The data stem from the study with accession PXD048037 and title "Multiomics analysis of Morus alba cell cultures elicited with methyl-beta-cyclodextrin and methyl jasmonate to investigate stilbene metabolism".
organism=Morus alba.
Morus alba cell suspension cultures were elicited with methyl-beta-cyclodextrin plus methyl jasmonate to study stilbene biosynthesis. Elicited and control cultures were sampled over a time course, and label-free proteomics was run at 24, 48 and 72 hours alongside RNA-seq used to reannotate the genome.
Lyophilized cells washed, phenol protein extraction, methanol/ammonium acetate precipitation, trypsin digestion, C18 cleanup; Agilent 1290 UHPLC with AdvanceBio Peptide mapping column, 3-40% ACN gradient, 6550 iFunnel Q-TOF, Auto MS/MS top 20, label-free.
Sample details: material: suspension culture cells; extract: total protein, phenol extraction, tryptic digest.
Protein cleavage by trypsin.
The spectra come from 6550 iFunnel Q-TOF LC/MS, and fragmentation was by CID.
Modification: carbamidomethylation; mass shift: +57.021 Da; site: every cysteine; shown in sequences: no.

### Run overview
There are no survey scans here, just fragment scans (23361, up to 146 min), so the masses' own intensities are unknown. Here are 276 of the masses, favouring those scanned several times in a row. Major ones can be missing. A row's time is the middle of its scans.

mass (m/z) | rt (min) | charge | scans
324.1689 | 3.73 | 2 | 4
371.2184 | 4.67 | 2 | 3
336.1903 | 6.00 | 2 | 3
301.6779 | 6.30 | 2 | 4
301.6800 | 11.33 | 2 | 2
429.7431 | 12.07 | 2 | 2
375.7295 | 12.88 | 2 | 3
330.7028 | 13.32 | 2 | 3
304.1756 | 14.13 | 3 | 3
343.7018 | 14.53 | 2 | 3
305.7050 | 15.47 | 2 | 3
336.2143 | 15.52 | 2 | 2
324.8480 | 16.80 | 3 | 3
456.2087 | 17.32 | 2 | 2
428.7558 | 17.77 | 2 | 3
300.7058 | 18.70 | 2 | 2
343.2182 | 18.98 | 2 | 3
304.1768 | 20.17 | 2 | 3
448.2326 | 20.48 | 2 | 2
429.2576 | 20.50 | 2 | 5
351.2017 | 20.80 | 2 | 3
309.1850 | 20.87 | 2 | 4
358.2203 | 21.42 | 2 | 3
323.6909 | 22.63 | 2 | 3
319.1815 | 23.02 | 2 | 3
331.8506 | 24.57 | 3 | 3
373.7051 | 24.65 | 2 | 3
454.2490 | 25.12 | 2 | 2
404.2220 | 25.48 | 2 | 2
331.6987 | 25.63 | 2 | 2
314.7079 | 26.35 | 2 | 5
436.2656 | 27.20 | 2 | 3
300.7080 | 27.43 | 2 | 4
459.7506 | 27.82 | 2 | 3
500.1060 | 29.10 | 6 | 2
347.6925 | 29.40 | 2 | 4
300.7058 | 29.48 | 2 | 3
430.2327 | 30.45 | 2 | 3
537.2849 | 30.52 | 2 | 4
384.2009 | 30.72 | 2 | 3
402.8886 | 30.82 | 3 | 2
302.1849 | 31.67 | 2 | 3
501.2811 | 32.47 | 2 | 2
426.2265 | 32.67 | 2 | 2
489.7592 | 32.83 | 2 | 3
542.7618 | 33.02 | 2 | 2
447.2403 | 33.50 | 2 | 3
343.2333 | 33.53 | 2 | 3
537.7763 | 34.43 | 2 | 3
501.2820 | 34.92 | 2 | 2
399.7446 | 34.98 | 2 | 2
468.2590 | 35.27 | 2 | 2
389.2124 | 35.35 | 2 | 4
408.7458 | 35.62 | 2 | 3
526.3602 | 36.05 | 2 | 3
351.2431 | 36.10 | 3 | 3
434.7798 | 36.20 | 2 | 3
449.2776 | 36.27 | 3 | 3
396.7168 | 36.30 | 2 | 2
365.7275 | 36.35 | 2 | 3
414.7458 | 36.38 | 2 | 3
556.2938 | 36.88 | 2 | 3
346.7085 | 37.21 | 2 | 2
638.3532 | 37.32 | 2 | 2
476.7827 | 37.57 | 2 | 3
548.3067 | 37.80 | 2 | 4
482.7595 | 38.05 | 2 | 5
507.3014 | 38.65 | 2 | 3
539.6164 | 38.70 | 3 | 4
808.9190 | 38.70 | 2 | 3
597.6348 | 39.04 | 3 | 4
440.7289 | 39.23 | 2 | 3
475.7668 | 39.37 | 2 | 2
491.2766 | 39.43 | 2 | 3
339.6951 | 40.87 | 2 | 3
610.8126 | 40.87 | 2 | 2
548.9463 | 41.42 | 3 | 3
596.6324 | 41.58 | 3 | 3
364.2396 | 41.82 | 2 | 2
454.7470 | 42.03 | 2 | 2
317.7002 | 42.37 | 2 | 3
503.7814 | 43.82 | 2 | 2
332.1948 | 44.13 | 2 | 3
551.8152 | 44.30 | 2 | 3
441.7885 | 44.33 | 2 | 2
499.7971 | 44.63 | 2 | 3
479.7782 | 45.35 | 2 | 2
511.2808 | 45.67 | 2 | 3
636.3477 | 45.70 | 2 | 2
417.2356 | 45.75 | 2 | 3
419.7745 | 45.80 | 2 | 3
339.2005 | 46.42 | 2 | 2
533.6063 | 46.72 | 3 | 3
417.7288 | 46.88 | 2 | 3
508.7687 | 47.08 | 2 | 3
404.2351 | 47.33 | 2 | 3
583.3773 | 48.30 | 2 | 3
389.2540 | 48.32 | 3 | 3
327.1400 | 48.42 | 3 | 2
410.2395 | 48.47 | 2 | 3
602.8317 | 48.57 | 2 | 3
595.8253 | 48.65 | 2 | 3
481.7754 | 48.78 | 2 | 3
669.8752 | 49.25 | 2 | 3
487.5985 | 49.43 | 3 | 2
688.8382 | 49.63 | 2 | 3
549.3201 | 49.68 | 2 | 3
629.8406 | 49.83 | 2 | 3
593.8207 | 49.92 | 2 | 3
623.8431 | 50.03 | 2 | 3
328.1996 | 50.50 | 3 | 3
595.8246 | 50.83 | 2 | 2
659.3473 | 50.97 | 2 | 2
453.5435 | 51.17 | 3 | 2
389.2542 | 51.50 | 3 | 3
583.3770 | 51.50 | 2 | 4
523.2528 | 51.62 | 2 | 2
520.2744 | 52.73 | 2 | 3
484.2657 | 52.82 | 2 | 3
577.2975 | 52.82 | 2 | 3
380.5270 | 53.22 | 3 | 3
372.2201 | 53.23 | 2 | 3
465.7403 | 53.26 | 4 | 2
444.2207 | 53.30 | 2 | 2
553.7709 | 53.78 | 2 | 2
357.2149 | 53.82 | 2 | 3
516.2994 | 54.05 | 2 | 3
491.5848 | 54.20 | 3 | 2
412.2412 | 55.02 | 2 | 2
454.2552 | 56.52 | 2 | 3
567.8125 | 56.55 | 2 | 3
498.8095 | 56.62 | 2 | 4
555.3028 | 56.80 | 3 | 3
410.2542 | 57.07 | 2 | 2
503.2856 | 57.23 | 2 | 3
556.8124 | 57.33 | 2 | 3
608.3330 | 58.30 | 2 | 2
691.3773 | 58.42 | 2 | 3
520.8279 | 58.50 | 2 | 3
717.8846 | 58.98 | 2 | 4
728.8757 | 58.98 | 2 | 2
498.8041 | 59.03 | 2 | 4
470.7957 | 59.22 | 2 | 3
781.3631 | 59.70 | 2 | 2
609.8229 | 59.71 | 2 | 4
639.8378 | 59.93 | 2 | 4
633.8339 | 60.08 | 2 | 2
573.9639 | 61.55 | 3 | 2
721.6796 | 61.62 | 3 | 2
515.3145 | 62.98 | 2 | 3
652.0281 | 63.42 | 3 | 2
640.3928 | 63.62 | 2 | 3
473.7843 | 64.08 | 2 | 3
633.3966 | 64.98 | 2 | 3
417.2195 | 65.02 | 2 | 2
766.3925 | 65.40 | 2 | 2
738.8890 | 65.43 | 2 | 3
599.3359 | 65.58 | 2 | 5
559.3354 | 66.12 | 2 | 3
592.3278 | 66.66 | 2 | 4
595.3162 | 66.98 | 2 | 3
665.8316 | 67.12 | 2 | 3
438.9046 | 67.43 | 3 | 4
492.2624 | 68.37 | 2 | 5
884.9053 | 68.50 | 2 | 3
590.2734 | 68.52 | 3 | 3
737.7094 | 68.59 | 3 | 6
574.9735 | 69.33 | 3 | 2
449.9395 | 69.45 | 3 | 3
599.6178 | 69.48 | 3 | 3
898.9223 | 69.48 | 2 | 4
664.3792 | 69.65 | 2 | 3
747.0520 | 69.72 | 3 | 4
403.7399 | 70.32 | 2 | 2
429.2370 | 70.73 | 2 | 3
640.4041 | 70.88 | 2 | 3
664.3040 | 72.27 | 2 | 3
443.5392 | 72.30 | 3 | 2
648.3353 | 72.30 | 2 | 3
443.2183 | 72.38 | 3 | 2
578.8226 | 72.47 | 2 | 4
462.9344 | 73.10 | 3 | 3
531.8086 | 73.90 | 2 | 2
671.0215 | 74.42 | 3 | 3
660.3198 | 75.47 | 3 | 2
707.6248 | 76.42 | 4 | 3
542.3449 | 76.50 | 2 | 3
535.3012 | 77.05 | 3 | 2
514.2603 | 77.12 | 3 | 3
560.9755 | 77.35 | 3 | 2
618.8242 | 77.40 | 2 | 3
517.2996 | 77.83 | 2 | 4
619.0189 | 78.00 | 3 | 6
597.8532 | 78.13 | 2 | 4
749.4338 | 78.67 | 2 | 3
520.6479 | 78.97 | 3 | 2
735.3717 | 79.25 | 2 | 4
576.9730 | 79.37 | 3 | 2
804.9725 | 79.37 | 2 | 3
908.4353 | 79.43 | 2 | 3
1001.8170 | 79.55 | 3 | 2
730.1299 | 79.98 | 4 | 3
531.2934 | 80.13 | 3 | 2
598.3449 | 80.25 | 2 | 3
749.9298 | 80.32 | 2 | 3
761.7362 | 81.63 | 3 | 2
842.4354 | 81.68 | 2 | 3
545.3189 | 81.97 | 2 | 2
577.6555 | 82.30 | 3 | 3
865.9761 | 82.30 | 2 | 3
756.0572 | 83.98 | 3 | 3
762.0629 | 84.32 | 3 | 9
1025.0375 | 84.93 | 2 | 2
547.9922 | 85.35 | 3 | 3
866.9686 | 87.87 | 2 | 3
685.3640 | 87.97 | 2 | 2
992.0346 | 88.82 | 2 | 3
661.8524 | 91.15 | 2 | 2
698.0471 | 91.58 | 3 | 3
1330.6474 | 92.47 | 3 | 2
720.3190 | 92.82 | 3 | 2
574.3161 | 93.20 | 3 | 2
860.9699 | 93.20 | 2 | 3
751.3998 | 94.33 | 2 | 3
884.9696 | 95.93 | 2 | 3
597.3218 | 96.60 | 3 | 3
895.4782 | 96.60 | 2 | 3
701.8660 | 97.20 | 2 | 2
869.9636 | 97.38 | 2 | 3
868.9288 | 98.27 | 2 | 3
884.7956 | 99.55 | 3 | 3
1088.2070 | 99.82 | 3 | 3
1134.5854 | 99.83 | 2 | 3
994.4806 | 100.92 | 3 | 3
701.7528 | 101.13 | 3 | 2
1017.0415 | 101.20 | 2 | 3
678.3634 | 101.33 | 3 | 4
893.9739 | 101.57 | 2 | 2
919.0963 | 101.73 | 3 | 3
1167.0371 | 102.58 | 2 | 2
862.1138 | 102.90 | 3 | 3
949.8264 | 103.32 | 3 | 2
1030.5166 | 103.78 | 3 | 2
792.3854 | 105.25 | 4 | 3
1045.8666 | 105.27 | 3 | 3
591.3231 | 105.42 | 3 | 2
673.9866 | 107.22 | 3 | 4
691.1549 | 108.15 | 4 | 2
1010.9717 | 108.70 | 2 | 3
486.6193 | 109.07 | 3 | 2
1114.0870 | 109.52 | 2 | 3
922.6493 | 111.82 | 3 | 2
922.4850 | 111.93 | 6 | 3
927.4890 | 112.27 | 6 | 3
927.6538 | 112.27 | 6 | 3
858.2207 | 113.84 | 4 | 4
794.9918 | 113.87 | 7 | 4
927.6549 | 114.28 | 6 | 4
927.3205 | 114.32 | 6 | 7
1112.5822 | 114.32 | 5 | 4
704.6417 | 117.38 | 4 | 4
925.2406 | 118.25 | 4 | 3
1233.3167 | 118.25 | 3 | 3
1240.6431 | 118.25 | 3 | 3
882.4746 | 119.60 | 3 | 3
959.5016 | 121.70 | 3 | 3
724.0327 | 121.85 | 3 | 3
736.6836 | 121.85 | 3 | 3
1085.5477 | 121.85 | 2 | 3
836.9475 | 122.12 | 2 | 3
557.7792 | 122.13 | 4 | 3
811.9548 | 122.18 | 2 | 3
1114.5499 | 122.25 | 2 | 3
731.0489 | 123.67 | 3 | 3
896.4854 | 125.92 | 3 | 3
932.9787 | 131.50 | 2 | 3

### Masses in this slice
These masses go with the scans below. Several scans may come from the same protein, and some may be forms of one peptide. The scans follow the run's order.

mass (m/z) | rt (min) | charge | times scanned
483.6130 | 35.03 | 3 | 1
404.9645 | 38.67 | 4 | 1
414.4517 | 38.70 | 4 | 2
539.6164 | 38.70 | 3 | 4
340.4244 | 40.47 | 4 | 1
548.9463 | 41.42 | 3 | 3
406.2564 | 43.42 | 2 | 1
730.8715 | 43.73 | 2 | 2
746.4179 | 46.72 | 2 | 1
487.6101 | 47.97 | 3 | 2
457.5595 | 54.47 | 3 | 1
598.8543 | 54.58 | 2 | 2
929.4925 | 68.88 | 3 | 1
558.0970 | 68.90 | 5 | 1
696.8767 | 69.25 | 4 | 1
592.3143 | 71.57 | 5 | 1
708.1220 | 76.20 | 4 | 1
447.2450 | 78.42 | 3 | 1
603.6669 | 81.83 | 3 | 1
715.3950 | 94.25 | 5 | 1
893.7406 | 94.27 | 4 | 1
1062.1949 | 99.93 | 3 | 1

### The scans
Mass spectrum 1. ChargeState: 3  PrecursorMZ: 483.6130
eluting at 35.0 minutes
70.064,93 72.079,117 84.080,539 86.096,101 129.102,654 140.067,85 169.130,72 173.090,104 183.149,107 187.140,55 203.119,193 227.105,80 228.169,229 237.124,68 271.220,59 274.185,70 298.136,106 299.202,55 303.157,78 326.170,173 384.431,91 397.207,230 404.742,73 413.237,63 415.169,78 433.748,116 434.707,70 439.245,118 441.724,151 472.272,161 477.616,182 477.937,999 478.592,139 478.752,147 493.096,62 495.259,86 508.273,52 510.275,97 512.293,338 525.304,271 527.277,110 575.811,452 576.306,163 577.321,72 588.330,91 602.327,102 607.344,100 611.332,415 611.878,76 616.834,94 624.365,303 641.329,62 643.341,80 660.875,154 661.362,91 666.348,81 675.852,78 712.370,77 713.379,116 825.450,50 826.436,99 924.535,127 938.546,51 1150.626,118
Putative IDs:
  KVAPEVIAEHTVR	very high
Identified fragments: imm. P = 70.064, imm. V = 72.079, imm. K-NH3 = 84.080, imm. L/I = 86.096, b(2) = 228.169, y(2) = 274.185, internal-APE = 298.136, b(3) = 299.202, internal-PEV = 326.170, internal-VAPE = 397.207, b(8)^2 = 404.742, y(7)^2 = 413.237, precursor-H2O^3 = 477.616, precursor-NH3^3 = 477.937, y(4)-NH3 = 495.259, b(5)-NH3 = 508.273, y(4) = 512.293, b(5) = 525.304, y(9)^2 = 527.277, y(10)^2 = 575.811, b(11)^2 = 588.330, y(11)-H2O^2 = 602.327, b(6)-NH3 = 607.344, y(11)^2 = 611.332, b(6) = 624.365, y(5) = 641.329, y(12)^2 = 660.875, y(6) = 712.370, y(7) = 825.450, y(8) = 924.535, y(10) = 1150.626

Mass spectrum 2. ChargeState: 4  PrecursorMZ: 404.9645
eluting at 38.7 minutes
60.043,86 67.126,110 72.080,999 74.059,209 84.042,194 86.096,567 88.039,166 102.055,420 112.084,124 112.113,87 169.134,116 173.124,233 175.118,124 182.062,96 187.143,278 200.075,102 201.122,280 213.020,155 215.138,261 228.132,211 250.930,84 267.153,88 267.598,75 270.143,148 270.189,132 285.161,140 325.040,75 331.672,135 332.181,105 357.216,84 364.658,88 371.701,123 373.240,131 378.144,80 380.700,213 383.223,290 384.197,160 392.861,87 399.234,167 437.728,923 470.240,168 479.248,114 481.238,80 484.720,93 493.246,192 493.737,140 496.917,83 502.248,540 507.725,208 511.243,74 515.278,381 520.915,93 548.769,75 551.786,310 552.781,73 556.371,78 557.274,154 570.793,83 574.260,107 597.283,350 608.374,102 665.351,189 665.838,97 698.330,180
Putative IDs:
  LSSINVENVESNRR	very high
Identified fragments: imm. S = 60.043, imm. V = 72.080, imm. L/I = 86.096, imm. E = 102.055, y(1) = 175.118, b(2) = 201.122, internal-IN = 228.132, b(3)-H2O = 270.143, y(6)-H2O^2 = 371.701, y(6)^2 = 380.700, b(4)-H2O = 383.223, y(7)^2 = 437.728, y(8)-H2O^2 = 493.246, y(8)-NH3^2 = 493.737, y(8)^2 = 502.248, b(5) = 515.278, y(9)^2 = 551.786, y(11)^2 = 665.351

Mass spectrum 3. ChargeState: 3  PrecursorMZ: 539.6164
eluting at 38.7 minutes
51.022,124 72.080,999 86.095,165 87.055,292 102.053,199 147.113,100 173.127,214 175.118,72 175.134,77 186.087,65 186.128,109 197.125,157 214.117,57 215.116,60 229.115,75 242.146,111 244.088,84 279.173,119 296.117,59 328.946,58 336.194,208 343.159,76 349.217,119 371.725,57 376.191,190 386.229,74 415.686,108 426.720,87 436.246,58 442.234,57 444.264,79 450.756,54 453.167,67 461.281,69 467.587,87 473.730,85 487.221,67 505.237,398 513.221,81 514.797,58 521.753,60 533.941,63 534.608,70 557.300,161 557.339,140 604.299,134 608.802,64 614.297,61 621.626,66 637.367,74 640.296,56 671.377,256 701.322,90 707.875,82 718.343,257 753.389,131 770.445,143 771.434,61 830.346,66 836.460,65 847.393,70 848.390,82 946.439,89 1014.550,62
Putative IDs:
  RLSSINVENVESNR	very high
Identified fragments: imm. V = 72.080, imm. L/I = 86.095, imm. N = 87.055, imm. E = 102.053, y(1) = 175.118, b(4)-NH3^2 = 214.117, b(5)^2 = 279.173, b(6)^2 = 336.194, internal-NVE = 343.159, y(3) = 376.191, y(7)-NH3^2 = 415.686, b(4) = 444.264, y(8)^2 = 473.730, y(4)-H2O = 487.221, y(4) = 505.237, y(9)-H2O^2 = 521.753, precursor-NH3^3 = 533.941, b(5) = 557.339, y(5) = 604.299, b(6) = 671.377, y(6)-NH3 = 701.322, y(6) = 718.343, b(7) = 770.445, y(7) = 847.393

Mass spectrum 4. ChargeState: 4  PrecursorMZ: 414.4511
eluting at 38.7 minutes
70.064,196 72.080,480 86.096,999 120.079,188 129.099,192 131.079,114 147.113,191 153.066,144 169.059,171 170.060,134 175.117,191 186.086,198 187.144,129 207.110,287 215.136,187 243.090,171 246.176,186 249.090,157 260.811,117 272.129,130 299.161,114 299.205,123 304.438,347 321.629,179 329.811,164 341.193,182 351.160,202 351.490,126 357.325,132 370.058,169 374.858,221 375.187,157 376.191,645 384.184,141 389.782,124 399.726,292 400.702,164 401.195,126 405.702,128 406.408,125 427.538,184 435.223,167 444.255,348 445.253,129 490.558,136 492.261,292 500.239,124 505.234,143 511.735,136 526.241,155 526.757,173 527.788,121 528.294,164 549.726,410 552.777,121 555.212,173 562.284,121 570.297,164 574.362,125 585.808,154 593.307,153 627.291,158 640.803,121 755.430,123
Putative IDs:
  RLSSINVENVESNR, carrying a calcium ion in place of two protons (+37.947 Da) at an undetermined site	low
Identified fragments: imm. V = 72.080, imm. L/I = 86.096, y(1) = 175.117, y(2)-NH3 = 272.129, y(6)-NH3^2 = 351.160, y(3) = 376.191, b(4) = 444.255, y(4) = 505.234, b(9)^2 = 526.241, y(9)^2 = 549.726

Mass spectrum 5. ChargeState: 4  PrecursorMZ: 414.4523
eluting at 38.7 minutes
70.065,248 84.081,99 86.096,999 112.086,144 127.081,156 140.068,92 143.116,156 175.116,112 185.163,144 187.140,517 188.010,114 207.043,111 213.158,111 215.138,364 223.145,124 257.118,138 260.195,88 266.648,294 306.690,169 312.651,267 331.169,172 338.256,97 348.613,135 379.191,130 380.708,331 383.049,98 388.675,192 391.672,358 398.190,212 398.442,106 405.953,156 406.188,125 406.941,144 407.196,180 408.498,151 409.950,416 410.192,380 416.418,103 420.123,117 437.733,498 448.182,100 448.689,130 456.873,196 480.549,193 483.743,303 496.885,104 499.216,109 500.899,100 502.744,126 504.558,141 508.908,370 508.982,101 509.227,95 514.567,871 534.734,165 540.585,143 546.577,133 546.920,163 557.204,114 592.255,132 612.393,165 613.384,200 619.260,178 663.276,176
Putative IDs:
  LSSINVENVESNRR, carrying a calcium ion in place of two protons (+37.947 Da) at an undetermined site	very low
Identified fragments: imm. L/I = 86.096, imm. R-NH3 = 112.086, y(1) = 175.116, y(4)^2 = 266.648, y(5)^2 = 331.169, y(6)^2 = 380.708, precursor-H2O^4 = 409.950, precursor-NH3^4 = 410.192, y(7)^2 = 437.733, y(13)^3 = 514.567, y(10)-NH3^2 = 619.260

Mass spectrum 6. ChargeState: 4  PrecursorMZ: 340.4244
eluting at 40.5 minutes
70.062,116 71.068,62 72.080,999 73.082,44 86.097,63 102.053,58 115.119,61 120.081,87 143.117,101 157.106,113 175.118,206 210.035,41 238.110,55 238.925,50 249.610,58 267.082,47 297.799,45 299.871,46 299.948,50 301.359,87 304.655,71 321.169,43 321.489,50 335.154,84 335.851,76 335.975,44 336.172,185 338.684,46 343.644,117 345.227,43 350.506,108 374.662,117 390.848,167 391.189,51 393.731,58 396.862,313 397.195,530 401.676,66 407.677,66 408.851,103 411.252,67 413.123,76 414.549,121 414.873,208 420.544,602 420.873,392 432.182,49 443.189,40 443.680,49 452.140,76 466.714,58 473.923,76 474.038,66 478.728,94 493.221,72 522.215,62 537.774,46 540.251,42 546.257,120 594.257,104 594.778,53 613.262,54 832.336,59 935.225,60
Putative IDs:
  VAPEVIAEHTVR with a calcium ion in place of two protons (+37.947 Da) (unlocalised)	very low
Identified fragments: imm. P = 70.062, imm. V = 72.080, imm. L/I = 86.097, imm. E = 102.053, a(2) = 143.117, y(1)-H2O = 157.106, y(1) = 175.118, y(5)^2 = 321.169, precursor-NH3^4 = 336.172, y(10)^3 = 396.862, y(11)^3 = 420.544, y(9)^2 = 546.257, y(10)^2 = 594.778

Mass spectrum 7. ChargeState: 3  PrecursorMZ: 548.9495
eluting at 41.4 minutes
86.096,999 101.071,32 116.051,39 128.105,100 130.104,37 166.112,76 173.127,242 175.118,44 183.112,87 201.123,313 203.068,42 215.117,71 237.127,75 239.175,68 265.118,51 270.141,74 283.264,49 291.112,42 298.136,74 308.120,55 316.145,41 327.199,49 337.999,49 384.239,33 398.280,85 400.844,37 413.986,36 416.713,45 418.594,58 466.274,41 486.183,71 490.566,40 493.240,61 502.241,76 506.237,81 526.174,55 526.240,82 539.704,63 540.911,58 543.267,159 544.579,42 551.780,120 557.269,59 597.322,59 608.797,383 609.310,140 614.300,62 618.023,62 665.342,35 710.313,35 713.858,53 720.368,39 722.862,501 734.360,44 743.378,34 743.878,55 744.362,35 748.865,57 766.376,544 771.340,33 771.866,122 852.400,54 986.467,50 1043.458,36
Against scan 2, the neutral mass is about 28.00 Da heavier. Shared peaks include that scan's b(2), y(1), y(8)^2, y(9)^2 and y(11)^2. Moved by the same mass: that scan's b(5) to 543.267.
Putative IDs:
  LSS[Formyl]INVENVESNRR	high
Identified fragments: imm. L/I = 86.096, y(2)^2 = 166.112, a(2) = 173.127, y(1) = 175.118, b(2)-H2O = 183.112, b(2) = 201.123, b(3)-H2O = 298.136, b(3) = 316.145, internal-INV = 327.199, y(8)-H2O^2 = 493.240, y(8)^2 = 502.241, b(5)-NH3 = 526.240, b(5) = 543.267, y(9)^2 = 551.780, y(10)^2 = 608.797, y(11)^2 = 665.342, y(12)-H2O^2 = 713.858, y(12)^2 = 722.862, y(6)-NH3 = 743.378, y(13)^2 = 766.376, y(8)-NH3 = 986.467

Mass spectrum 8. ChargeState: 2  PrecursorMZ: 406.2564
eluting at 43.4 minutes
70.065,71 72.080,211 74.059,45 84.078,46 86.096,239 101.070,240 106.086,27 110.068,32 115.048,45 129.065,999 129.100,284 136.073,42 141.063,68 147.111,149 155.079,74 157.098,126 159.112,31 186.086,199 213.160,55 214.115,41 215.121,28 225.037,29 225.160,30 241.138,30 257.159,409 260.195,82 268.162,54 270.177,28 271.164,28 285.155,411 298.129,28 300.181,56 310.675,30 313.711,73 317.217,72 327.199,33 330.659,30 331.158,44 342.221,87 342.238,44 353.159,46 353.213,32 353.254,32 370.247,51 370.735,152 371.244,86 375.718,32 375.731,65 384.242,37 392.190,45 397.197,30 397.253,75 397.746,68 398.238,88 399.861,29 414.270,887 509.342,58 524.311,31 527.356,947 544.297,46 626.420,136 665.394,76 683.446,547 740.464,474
Putative IDs:
  AGGVLPGIK	very high
Identified fragments: imm. P = 70.065, imm. V = 72.080, imm. L/I = 86.096, a(2) = 101.070, internal-GG = 115.048, b(2) = 129.065, y(1)-H2O = 129.100, y(1) = 147.111, internal-PG = 155.079, internal-GV = 157.098, b(3) = 186.086, internal-VL = 213.160, a(4) = 257.159, y(2) = 260.195, internal-LPG = 268.162, internal-GVL = 270.177, b(4) = 285.155, y(6)^2 = 313.711, y(3) = 317.217, internal-GGVL = 327.199, y(7)^2 = 342.221, y(8)^2 = 370.735, precursor-H2O^2 = 397.253, precursor-NH3^2 = 397.746, b(5) = 398.238, y(4) = 414.270, y(5) = 527.356, y(6) = 626.420, b(8) = 665.394, y(7) = 683.446, y(8) = 740.464

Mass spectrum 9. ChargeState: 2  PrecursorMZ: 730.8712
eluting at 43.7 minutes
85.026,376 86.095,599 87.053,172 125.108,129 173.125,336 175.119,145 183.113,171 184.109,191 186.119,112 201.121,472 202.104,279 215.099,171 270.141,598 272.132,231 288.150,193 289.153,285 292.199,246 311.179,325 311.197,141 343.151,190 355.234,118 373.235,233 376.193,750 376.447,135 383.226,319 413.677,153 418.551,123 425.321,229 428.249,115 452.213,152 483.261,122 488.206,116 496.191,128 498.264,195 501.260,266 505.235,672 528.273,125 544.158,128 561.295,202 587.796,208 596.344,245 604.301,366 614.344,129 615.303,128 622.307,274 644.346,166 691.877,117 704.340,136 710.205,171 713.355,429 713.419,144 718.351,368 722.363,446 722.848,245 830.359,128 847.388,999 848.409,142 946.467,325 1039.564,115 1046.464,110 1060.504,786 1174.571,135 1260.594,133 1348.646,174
Against scan 3, the neutral mass is about 156.10 Da lighter. The peaks in common include scan 3's y(1), y(3), y(4), y(5), y(6) and y(7). Moved by the same mass: that scan's b(7) to 614.344 (b(6) here).
Putative IDs:
  LSSINVENVESNR	very high
Identified fragments: imm. L/I = 86.095, a(2) = 173.125, y(1) = 175.119, b(2)-H2O = 183.113, b(2) = 201.121, b(3)-H2O = 270.141, y(2)-NH3 = 272.132, b(3) = 288.150, y(3) = 376.193, b(4)-H2O = 383.226, y(4)-NH3 = 488.206, b(5)-NH3 = 498.264, y(4) = 505.235, b(6)-H2O = 596.344, y(5) = 604.301, b(6) = 614.344, y(11)-NH3^2 = 622.307, y(6) = 718.351, precursor-NH3^2 = 722.363, y(7)-NH3 = 830.359, y(7) = 847.388, y(8) = 946.467, y(9) = 1060.504, y(11) = 1260.594

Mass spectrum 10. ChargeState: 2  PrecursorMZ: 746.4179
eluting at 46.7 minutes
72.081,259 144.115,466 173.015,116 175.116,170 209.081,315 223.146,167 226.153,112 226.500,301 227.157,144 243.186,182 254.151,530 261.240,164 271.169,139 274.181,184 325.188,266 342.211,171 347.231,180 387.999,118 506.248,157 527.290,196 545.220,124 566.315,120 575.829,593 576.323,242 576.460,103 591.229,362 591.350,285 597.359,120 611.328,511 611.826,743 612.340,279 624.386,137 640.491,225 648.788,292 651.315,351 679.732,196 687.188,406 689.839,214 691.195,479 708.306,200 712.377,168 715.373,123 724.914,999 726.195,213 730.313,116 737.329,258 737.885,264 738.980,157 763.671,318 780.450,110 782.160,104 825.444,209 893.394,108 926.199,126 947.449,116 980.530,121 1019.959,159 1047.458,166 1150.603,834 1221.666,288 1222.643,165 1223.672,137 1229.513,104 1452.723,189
Against scan 1, the neutral mass is about 43.00 Da heavier. The peaks in common include that scan's y(2), y(6), y(7), y(9)^2, y(10) and y(11)^2. Shifted by that mass: that scan's b(2) to 271.169, b(3) to 342.211.
Putative IDs:
  K[Carbamyl]VAPEVIAEHTVR	high
Identified fragments: imm. V = 72.081, a(1) = 144.115, y(1) = 175.116, a(2) = 243.186, b(2)-NH3 = 254.151, b(2) = 271.169, y(2) = 274.181, b(3)-NH3 = 325.188, b(3) = 342.211, y(9)^2 = 527.290, y(11)^2 = 611.328, y(11)^2 M+1 = 611.826, y(6) = 712.377, precursor-NH3^2 = 737.885, b(7) = 780.450, y(7) = 825.444, b(9) = 980.530, y(10) = 1150.603, y(11) = 1221.666

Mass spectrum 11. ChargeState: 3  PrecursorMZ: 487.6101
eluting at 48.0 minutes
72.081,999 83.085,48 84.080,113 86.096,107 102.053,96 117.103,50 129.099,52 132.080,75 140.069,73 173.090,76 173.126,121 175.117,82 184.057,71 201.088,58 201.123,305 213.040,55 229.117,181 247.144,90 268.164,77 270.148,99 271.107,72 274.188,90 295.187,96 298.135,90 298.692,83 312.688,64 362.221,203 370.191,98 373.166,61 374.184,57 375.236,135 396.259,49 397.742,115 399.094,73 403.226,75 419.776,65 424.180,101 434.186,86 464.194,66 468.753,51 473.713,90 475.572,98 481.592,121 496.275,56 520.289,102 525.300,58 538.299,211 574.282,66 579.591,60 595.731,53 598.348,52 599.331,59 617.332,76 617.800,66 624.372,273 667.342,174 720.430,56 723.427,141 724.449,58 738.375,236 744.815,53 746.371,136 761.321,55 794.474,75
Putative IDs:
  KVAPEVVAEYTVR	very high
Identified fragments: imm. V = 72.081, imm. K-NH3 = 84.080, imm. E = 102.053, internal-AE-CO = 173.090, internal-TV-CO = 173.126, y(1) = 175.117, internal-AE = 201.088, internal-TV = 201.123, internal-EV = 229.117, internal-VAP = 268.164, y(2) = 274.188, b(6)^2 = 312.688, b(7)^2 = 362.221, y(3) = 375.236, b(4) = 396.259, b(8)^2 = 397.742, y(8)^2 = 468.753, internal-PEVVA = 496.275, y(4)-H2O = 520.289, b(5) = 525.300, y(4) = 538.299, y(11)^2 = 617.332, b(6) = 624.372, y(5) = 667.342, b(7) = 723.427, y(6) = 738.375, b(8) = 794.474

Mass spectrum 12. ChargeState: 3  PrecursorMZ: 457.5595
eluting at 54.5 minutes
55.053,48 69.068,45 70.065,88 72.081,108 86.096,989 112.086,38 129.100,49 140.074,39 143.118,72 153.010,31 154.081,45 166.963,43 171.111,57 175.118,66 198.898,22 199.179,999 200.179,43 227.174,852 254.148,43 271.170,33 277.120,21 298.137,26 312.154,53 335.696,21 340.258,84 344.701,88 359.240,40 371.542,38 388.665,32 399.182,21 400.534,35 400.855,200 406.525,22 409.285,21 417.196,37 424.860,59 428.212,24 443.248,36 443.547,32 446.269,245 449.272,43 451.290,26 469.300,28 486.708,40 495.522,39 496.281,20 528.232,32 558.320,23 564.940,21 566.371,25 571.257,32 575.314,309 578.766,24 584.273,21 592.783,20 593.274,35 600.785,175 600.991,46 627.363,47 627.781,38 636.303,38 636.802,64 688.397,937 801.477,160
Putative IDs: no reliable match

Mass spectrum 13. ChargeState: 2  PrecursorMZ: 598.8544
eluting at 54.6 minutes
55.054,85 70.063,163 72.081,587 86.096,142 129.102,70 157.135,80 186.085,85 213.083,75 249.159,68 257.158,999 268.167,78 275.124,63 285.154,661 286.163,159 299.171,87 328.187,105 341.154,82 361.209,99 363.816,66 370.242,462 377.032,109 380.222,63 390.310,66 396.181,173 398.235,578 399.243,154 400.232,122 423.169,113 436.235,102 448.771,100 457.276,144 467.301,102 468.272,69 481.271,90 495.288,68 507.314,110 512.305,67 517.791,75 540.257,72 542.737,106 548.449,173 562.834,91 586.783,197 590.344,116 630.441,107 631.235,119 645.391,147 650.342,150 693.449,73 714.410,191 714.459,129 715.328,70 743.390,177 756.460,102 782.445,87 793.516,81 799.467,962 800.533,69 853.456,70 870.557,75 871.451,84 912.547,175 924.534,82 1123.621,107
Against scan 8, the neutral mass is about 385.20 Da heavier. The peaks in common include that scan's b(3), b(4) and b(5). Shifted by that mass: that scan's y(2) to 645.391 (y(5) here), y(4) to 799.467 (y(7) here), y(5) to 912.547 (y(8) here).
Putative IDs:
  AGGVLPGIK[Carbamyl]VDK	high
Identified fragments: imm. P = 70.063, imm. V = 72.081, imm. L/I = 86.096, y(1)-H2O = 129.102, b(3) = 186.085, a(4) = 257.158, b(4) = 285.154, y(3) = 361.209, a(5) = 370.242, b(5)-H2O = 380.222, b(5) = 398.235, y(7)^2 = 400.232, b(6) = 495.288, precursor-NH3^2 = 590.344, y(5) = 645.391, y(7)-NH3 = 782.445, y(7) = 799.467, y(8) = 912.547

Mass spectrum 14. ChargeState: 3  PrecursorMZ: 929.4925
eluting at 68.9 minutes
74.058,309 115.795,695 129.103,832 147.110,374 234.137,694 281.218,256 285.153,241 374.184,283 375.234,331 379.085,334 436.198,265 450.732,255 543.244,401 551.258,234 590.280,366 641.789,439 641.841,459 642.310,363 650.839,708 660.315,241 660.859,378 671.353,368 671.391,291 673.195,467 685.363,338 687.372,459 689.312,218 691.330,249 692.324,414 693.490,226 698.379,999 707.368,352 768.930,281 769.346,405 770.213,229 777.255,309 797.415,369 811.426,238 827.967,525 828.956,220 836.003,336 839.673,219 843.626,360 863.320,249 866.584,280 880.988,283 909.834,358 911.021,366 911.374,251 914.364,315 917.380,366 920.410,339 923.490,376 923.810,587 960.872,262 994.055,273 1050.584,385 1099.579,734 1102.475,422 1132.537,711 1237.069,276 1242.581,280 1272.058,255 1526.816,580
Putative IDs:
  ALNDHHVLLEGTLLKPNMVTPGSDSK	high
Identified fragments: y(1)-H2O = 129.103, y(1) = 147.110, y(4) = 436.198, b(8)^2 = 450.732, b(5) = 551.258, y(6) = 590.280, b(12)-H2O^2 = 641.841, b(12)-NH3^2 = 642.310, b(12)^2 = 650.839, y(7) = 691.330, b(13)-H2O^2 = 698.379, b(13)^2 = 707.368, b(15)^2 = 827.967, precursor-H2O^3 = 923.490, precursor-NH3^3 = 923.810, y(11) = 1132.537, b(14) = 1526.816

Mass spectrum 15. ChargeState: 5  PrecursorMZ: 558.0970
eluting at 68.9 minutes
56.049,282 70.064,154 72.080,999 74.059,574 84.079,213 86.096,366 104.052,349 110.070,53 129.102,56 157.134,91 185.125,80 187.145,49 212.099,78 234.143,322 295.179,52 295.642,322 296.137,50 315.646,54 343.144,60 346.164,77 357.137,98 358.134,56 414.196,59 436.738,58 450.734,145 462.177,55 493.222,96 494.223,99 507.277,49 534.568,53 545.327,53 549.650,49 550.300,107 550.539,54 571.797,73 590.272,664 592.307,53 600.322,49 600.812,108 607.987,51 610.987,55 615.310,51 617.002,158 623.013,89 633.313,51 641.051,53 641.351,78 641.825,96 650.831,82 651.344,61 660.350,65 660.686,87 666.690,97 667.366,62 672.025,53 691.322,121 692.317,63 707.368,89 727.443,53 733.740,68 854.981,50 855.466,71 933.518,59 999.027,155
The same neutral mass as scan 14, at another charge and at about the same time. Shared peaks include scan 14's b(8)^2, b(12)^2, b(13)^2, y(6) and y(7).
Putative IDs:
  ALNDHHVLLEGTLLKPNMVTPGSDSK	very high
Identified fragments: imm. P = 70.064, imm. V = 72.080, y(1)^2 = 74.059, imm. K-NH3 = 84.079, imm. L/I = 86.096, imm. M = 104.052, imm. H = 110.070, y(1)-H2O = 129.102, a(2) = 157.134, b(2) = 185.125, y(2) = 234.143, y(6)^2 = 295.642, internal-PNM = 343.144, y(7)^2 = 346.164, internal-PGSD = 357.137, b(4) = 414.196, b(8)^2 = 450.734, y(5) = 493.222, b(9)^2 = 507.277, b(10)^2 = 571.797, y(6) = 590.272, b(12)-H2O^2 = 641.825, b(12)^2 = 650.831, y(19)^3 = 667.366, y(7) = 691.322, b(13)^2 = 707.368, b(17)^2 = 933.518, b(18)^2 = 999.027

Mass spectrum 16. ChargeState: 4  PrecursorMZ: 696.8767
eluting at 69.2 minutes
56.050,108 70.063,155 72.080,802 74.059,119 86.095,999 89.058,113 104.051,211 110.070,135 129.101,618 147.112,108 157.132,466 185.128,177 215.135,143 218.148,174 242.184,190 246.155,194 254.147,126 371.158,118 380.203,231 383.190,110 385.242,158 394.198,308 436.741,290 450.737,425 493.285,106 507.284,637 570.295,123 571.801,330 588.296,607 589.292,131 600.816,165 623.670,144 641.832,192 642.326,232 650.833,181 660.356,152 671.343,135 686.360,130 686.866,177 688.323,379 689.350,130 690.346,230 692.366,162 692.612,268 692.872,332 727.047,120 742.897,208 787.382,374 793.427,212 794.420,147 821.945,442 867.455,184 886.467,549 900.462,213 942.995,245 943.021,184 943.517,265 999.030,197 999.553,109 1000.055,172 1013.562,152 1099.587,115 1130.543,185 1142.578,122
Putative IDs:
  ALNDHHVLLEGTLLKPNMVTPGSEAK	very high
Identified fragments: imm. P = 70.063, imm. V = 72.080, y(1)^2 = 74.059, imm. L/I = 86.095, imm. M = 104.051, imm. H = 110.070, y(1)-H2O = 129.101, y(1) = 147.112, a(2) = 157.132, b(2) = 185.128, y(2) = 218.148, internal-LK = 242.184, internal-PGSE = 371.158, internal-GTLL = 385.242, b(7)^2 = 394.198, b(8)^2 = 450.737, b(9)^2 = 507.284, y(6)-H2O = 570.295, b(10)^2 = 571.801, y(6) = 588.296, b(12)-H2O^2 = 641.832, b(12)-NH3^2 = 642.326, b(12)^2 = 650.833, y(7)-H2O = 671.343, y(13)^2 = 686.360, y(13)^2 M+1 = 686.866, b(6) = 688.323, y(7) = 689.350, precursor-H2O^4 = 692.366, precursor-NH3^4 = 692.612, y(14)^2 = 742.897, b(7) = 787.382, y(15)^2 = 793.427, y(16)^2 = 821.945, y(24)^3 = 867.455, y(17)^2 = 886.467, b(8) = 900.462, y(18)^2 = 943.021, y(18)^2 M+1 = 943.517, b(18)^2 = 999.030, y(19)^2 = 999.553, y(19)^2 M+1 = 1000.055, b(9) = 1013.562, y(11) = 1130.543, b(10) = 1142.578

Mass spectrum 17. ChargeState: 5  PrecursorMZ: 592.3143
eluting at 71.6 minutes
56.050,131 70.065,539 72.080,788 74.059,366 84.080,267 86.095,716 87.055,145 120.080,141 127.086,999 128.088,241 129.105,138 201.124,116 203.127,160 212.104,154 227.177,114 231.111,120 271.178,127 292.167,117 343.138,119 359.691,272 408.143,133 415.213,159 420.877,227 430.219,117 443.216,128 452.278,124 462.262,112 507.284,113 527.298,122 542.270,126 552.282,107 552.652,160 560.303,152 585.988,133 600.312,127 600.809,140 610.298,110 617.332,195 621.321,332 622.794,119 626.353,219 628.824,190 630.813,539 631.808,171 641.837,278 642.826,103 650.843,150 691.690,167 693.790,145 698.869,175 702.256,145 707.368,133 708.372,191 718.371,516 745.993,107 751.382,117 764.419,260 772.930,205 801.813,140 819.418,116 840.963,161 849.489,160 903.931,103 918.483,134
Putative IDs: none found

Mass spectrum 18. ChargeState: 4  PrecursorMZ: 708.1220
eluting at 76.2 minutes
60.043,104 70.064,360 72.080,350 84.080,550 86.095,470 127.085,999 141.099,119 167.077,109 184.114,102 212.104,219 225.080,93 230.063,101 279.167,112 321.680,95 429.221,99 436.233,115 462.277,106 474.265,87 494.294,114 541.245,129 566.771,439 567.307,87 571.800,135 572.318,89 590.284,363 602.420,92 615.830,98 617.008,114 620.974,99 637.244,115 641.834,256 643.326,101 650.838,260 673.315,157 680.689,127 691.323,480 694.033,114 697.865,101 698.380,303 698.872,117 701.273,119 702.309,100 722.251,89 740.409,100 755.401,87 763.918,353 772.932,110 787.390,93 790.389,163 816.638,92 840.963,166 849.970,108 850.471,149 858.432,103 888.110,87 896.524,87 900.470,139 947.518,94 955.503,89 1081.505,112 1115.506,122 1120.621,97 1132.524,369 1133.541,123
Putative IDs:
  ALNDHHVLLEGTLLK[Carbamyl]PNMVTPGSDSK	low
Identified fragments: imm. S = 60.043, imm. P = 70.064, imm. V = 72.080, imm. K-NH3 = 84.080, imm. L/I = 86.095, internal-PN = 212.104, y(11)^2 = 566.771, b(10)^2 = 571.800, y(6) = 590.284, b(12)-H2O^2 = 641.834, y(12)-H2O^2 = 643.326, b(12)^2 = 650.838, y(7)-H2O = 673.315, b(18)^3 = 680.689, y(7) = 691.323, b(13)-H2O^2 = 698.380, b(13)-NH3^2 = 698.872, b(14)-NH3^2 = 755.401, b(14)^2 = 763.918, b(7) = 787.390, y(8) = 790.389, b(15)-NH3^2 = 840.963, b(8) = 900.470, y(11)-NH3 = 1115.506, y(11) = 1132.524

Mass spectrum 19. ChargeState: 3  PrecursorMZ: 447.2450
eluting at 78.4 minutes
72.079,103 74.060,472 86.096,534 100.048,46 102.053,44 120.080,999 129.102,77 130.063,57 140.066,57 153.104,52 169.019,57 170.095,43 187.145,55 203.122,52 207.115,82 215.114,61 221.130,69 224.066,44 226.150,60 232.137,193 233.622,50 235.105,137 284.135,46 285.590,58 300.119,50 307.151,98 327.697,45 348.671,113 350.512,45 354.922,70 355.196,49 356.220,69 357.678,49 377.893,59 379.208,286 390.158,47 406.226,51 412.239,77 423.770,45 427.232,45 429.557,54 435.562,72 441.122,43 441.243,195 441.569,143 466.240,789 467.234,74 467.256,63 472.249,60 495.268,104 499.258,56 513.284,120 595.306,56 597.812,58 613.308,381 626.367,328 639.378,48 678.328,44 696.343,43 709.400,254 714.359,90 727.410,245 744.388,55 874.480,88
Putative IDs:
  KPWTLTFSFGR	very high
Identified fragments: imm. T = 74.060, imm. L/I = 86.096, imm. F = 120.080, y(2)-NH3 = 215.114, y(2) = 232.137, y(4)^2 = 233.622, internal-FS = 235.105, y(6)-H2O^2 = 348.671, y(6)^2 = 357.678, y(3) = 379.208, b(3) = 412.239, precursor-H2O^3 = 441.243, precursor-NH3^3 = 441.569, y(4) = 466.240, b(8)-H2O^2 = 472.249, b(4)-H2O = 495.268, b(4) = 513.284, y(5)-H2O = 595.306, y(10)-NH3^2 = 597.812, y(5) = 613.308, b(5) = 626.367, y(6)-H2O = 696.343, b(6)-H2O = 709.400, y(6) = 714.359, b(6) = 727.410, b(7) = 874.480

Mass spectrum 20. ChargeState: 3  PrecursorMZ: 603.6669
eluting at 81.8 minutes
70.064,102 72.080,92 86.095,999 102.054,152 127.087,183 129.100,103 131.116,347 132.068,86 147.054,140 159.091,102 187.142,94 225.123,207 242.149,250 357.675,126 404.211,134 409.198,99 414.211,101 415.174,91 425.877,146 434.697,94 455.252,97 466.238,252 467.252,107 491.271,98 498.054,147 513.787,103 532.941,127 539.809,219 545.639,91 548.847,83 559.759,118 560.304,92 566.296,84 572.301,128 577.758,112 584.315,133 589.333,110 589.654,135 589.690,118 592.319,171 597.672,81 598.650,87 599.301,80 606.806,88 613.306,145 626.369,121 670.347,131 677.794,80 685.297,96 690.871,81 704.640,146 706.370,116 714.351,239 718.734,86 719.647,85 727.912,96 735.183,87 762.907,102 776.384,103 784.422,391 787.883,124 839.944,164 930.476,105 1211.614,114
Putative IDs:
  LQGK[Carbamyl]KPWTLTFSFGR	very low
Identified fragments: imm. P = 70.064, imm. L/I = 86.095, imm. W = 159.091, b(2)-NH3 = 225.123, b(2) = 242.149, y(6)^2 = 357.675, y(4) = 466.238, b(9)-NH3^2 = 539.809, y(5) = 613.306, y(6) = 714.351, y(13)^2 = 784.422, y(14)-NH3^2 = 839.944, y(10) = 1211.614

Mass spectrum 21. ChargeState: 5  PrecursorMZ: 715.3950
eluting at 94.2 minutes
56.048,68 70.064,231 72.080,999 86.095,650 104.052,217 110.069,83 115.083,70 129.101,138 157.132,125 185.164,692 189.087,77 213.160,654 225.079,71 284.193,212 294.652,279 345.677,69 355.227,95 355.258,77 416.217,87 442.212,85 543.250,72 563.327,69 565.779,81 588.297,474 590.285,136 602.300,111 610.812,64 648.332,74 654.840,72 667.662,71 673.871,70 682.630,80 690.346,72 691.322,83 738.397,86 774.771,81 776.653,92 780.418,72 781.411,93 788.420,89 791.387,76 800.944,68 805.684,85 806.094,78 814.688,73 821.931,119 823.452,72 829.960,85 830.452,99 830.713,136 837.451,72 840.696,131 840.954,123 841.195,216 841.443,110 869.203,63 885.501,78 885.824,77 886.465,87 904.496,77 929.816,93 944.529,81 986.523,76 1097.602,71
Putative IDs: unidentified

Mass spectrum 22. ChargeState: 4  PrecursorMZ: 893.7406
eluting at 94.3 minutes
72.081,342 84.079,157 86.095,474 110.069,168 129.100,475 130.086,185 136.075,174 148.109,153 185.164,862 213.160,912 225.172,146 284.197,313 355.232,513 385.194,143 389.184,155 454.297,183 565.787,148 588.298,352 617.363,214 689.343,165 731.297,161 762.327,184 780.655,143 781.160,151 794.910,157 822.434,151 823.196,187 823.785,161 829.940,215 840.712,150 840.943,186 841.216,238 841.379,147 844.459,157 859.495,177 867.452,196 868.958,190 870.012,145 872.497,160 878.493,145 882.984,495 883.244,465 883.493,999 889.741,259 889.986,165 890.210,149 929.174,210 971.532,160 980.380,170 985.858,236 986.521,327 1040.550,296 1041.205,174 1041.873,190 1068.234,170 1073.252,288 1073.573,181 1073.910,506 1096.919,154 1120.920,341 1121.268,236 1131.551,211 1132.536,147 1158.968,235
Putative IDs:
  VLAAVYK[Carbamyl]ALNDHHVLLEGTLLKPNMVTPGSEAK	low
Identified fragments: imm. V = 72.081, imm. K-NH3 = 84.079, imm. L/I = 86.095, imm. H = 110.069, y(1)-H2O = 129.100, y(1)-NH3 = 130.086, imm. Y = 136.075, a(2) = 185.164, b(2) = 213.160, b(3) = 284.197, b(4) = 355.232, b(5) = 454.297, y(11)^2 = 565.787, y(6) = 588.298, b(6) = 617.363, y(7) = 689.343, b(15)^2 = 844.459, b(8) = 859.495, y(24)^3 = 867.452, y(27)^3 = 985.858, y(29)^3 = 1073.252, y(30)^3 = 1096.919

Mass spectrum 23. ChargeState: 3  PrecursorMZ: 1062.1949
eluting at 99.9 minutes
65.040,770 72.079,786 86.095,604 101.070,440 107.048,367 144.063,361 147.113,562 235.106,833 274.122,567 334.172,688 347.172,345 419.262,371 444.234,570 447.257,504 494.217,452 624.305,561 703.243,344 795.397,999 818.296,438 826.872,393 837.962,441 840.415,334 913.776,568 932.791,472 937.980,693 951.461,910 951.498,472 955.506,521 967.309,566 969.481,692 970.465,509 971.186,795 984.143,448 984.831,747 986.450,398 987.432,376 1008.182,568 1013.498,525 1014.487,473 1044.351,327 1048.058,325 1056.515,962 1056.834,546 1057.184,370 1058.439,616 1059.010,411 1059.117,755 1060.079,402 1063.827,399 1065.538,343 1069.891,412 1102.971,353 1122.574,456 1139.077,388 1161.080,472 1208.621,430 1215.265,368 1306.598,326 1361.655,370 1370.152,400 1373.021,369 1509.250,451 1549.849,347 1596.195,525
Putative IDs:
  YAVICQENGLVPIVEPEILVDGPHDIEK + a potassium ion in place of a proton (+37.956 Da) (site open)	low
Identified fragments: imm. V = 72.079, imm. L/I = 86.095, imm. Q = 101.070, y(1) = 147.113, b(2) = 235.106, b(3) = 334.172, a(4) = 419.262, b(4) = 447.257, y(5)-NH3 = 624.305, y(7) = 795.397, y(17)^2 = 969.481, precursor-NH3^3 = 1056.515, y(10) = 1122.574, y(21)^2 = 1161.080

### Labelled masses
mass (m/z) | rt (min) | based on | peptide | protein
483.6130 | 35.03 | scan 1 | KVAPEVIAEHTVR | Fructose-bisphosphate aldolase (W9R450)
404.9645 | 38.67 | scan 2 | LSSINVENVESNRR | Fructose-bisphosphate aldolase (W9R450)
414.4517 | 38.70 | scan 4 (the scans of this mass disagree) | RLSSINVENVESNR with a calcium ion in place of two protons (+37.947 Da) (unlocalised) (only a guess) | Fructose-bisphosphate aldolase (W9R450), if the peptide is right
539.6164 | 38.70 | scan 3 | RLSSINVENVESNR | Fructose-bisphosphate aldolase (W9R450)
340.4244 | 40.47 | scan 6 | VAPEVIAEHTVR, carrying a calcium ion in place of two protons (+37.947 Da) at an undetermined site (only a guess) | Fructose-bisphosphate aldolase (W9R450), if the peptide is right
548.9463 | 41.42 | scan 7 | LSS[Formyl]INVENVESNRR | Fructose-bisphosphate aldolase (W9R450)
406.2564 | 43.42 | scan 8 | AGGVLPGIK | Fructose-bisphosphate aldolase (W9R450)
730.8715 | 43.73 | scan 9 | LSSINVENVESNR | Fructose-bisphosphate aldolase (W9R450)
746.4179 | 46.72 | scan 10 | K[Carbamyl]VAPEVIAEHTVR | Fructose-bisphosphate aldolase (W9R450)
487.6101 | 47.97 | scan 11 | KVAPEVVAEYTVR | a variant or close relative of Fructose-bisphosphate aldolase (W9R450)
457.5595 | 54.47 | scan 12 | not assigned | -
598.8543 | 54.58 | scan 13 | AGGVLPGIK[Carbamyl]VDK | Fructose-bisphosphate aldolase (W9R450)
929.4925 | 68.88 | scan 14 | ALNDHHVLLEGTLLKPNMVTPGSDSK | a variant or close relative of Fructose-bisphosphate aldolase (W9R450)
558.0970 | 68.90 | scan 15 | ALNDHHVLLEGTLLKPNMVTPGSDSK | a variant or close relative of Fructose-bisphosphate aldolase (W9R450)
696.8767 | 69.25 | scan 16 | ALNDHHVLLEGTLLKPNMVTPGSEAK | Fructose-bisphosphate aldolase (W9R450)
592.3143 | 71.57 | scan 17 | not assigned | -
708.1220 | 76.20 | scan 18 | ALNDHHVLLEGTLLK[Carbamyl]PNMVTPGSDSK (only a guess) | a variant or close relative of Fructose-bisphosphate aldolase (W9R450), if the peptide is right
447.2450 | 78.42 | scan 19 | KPWTLTFSFGR | a variant or close relative of Fructose-bisphosphate aldolase (W9R450)
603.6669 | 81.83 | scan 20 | LQGK[Carbamyl]KPWTLTFSFGR (only a guess) | a variant or close relative of Fructose-bisphosphate aldolase (W9R450), if the peptide is right
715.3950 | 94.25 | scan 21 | not assigned | -
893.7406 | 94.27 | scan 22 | VLAAVYK[Carbamyl]ALNDHHVLLEGTLLKPNMVTPGSEAK (only a guess) | Fructose-bisphosphate aldolase (W9R450), if the peptide is right
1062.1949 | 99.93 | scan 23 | YAVICQENGLVPIVEPEILVDGPHDIEK + a potassium ion in place of a proton (+37.956 Da) (site open) (only a guess) | Fructose-bisphosphate aldolase (W9R450), if the peptide is right

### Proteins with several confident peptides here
- Scans 1, 2, 3, 7, 8, 9, 10, 11, 13, 14, 15, 16 and 19: 10 peptides of Fructose-bisphosphate aldolase (L484_013807, W9R450, Morus notabilis) or of its close relatives. Scans 4, 5, 6, 18, 20, 22 and 23 may belong here too.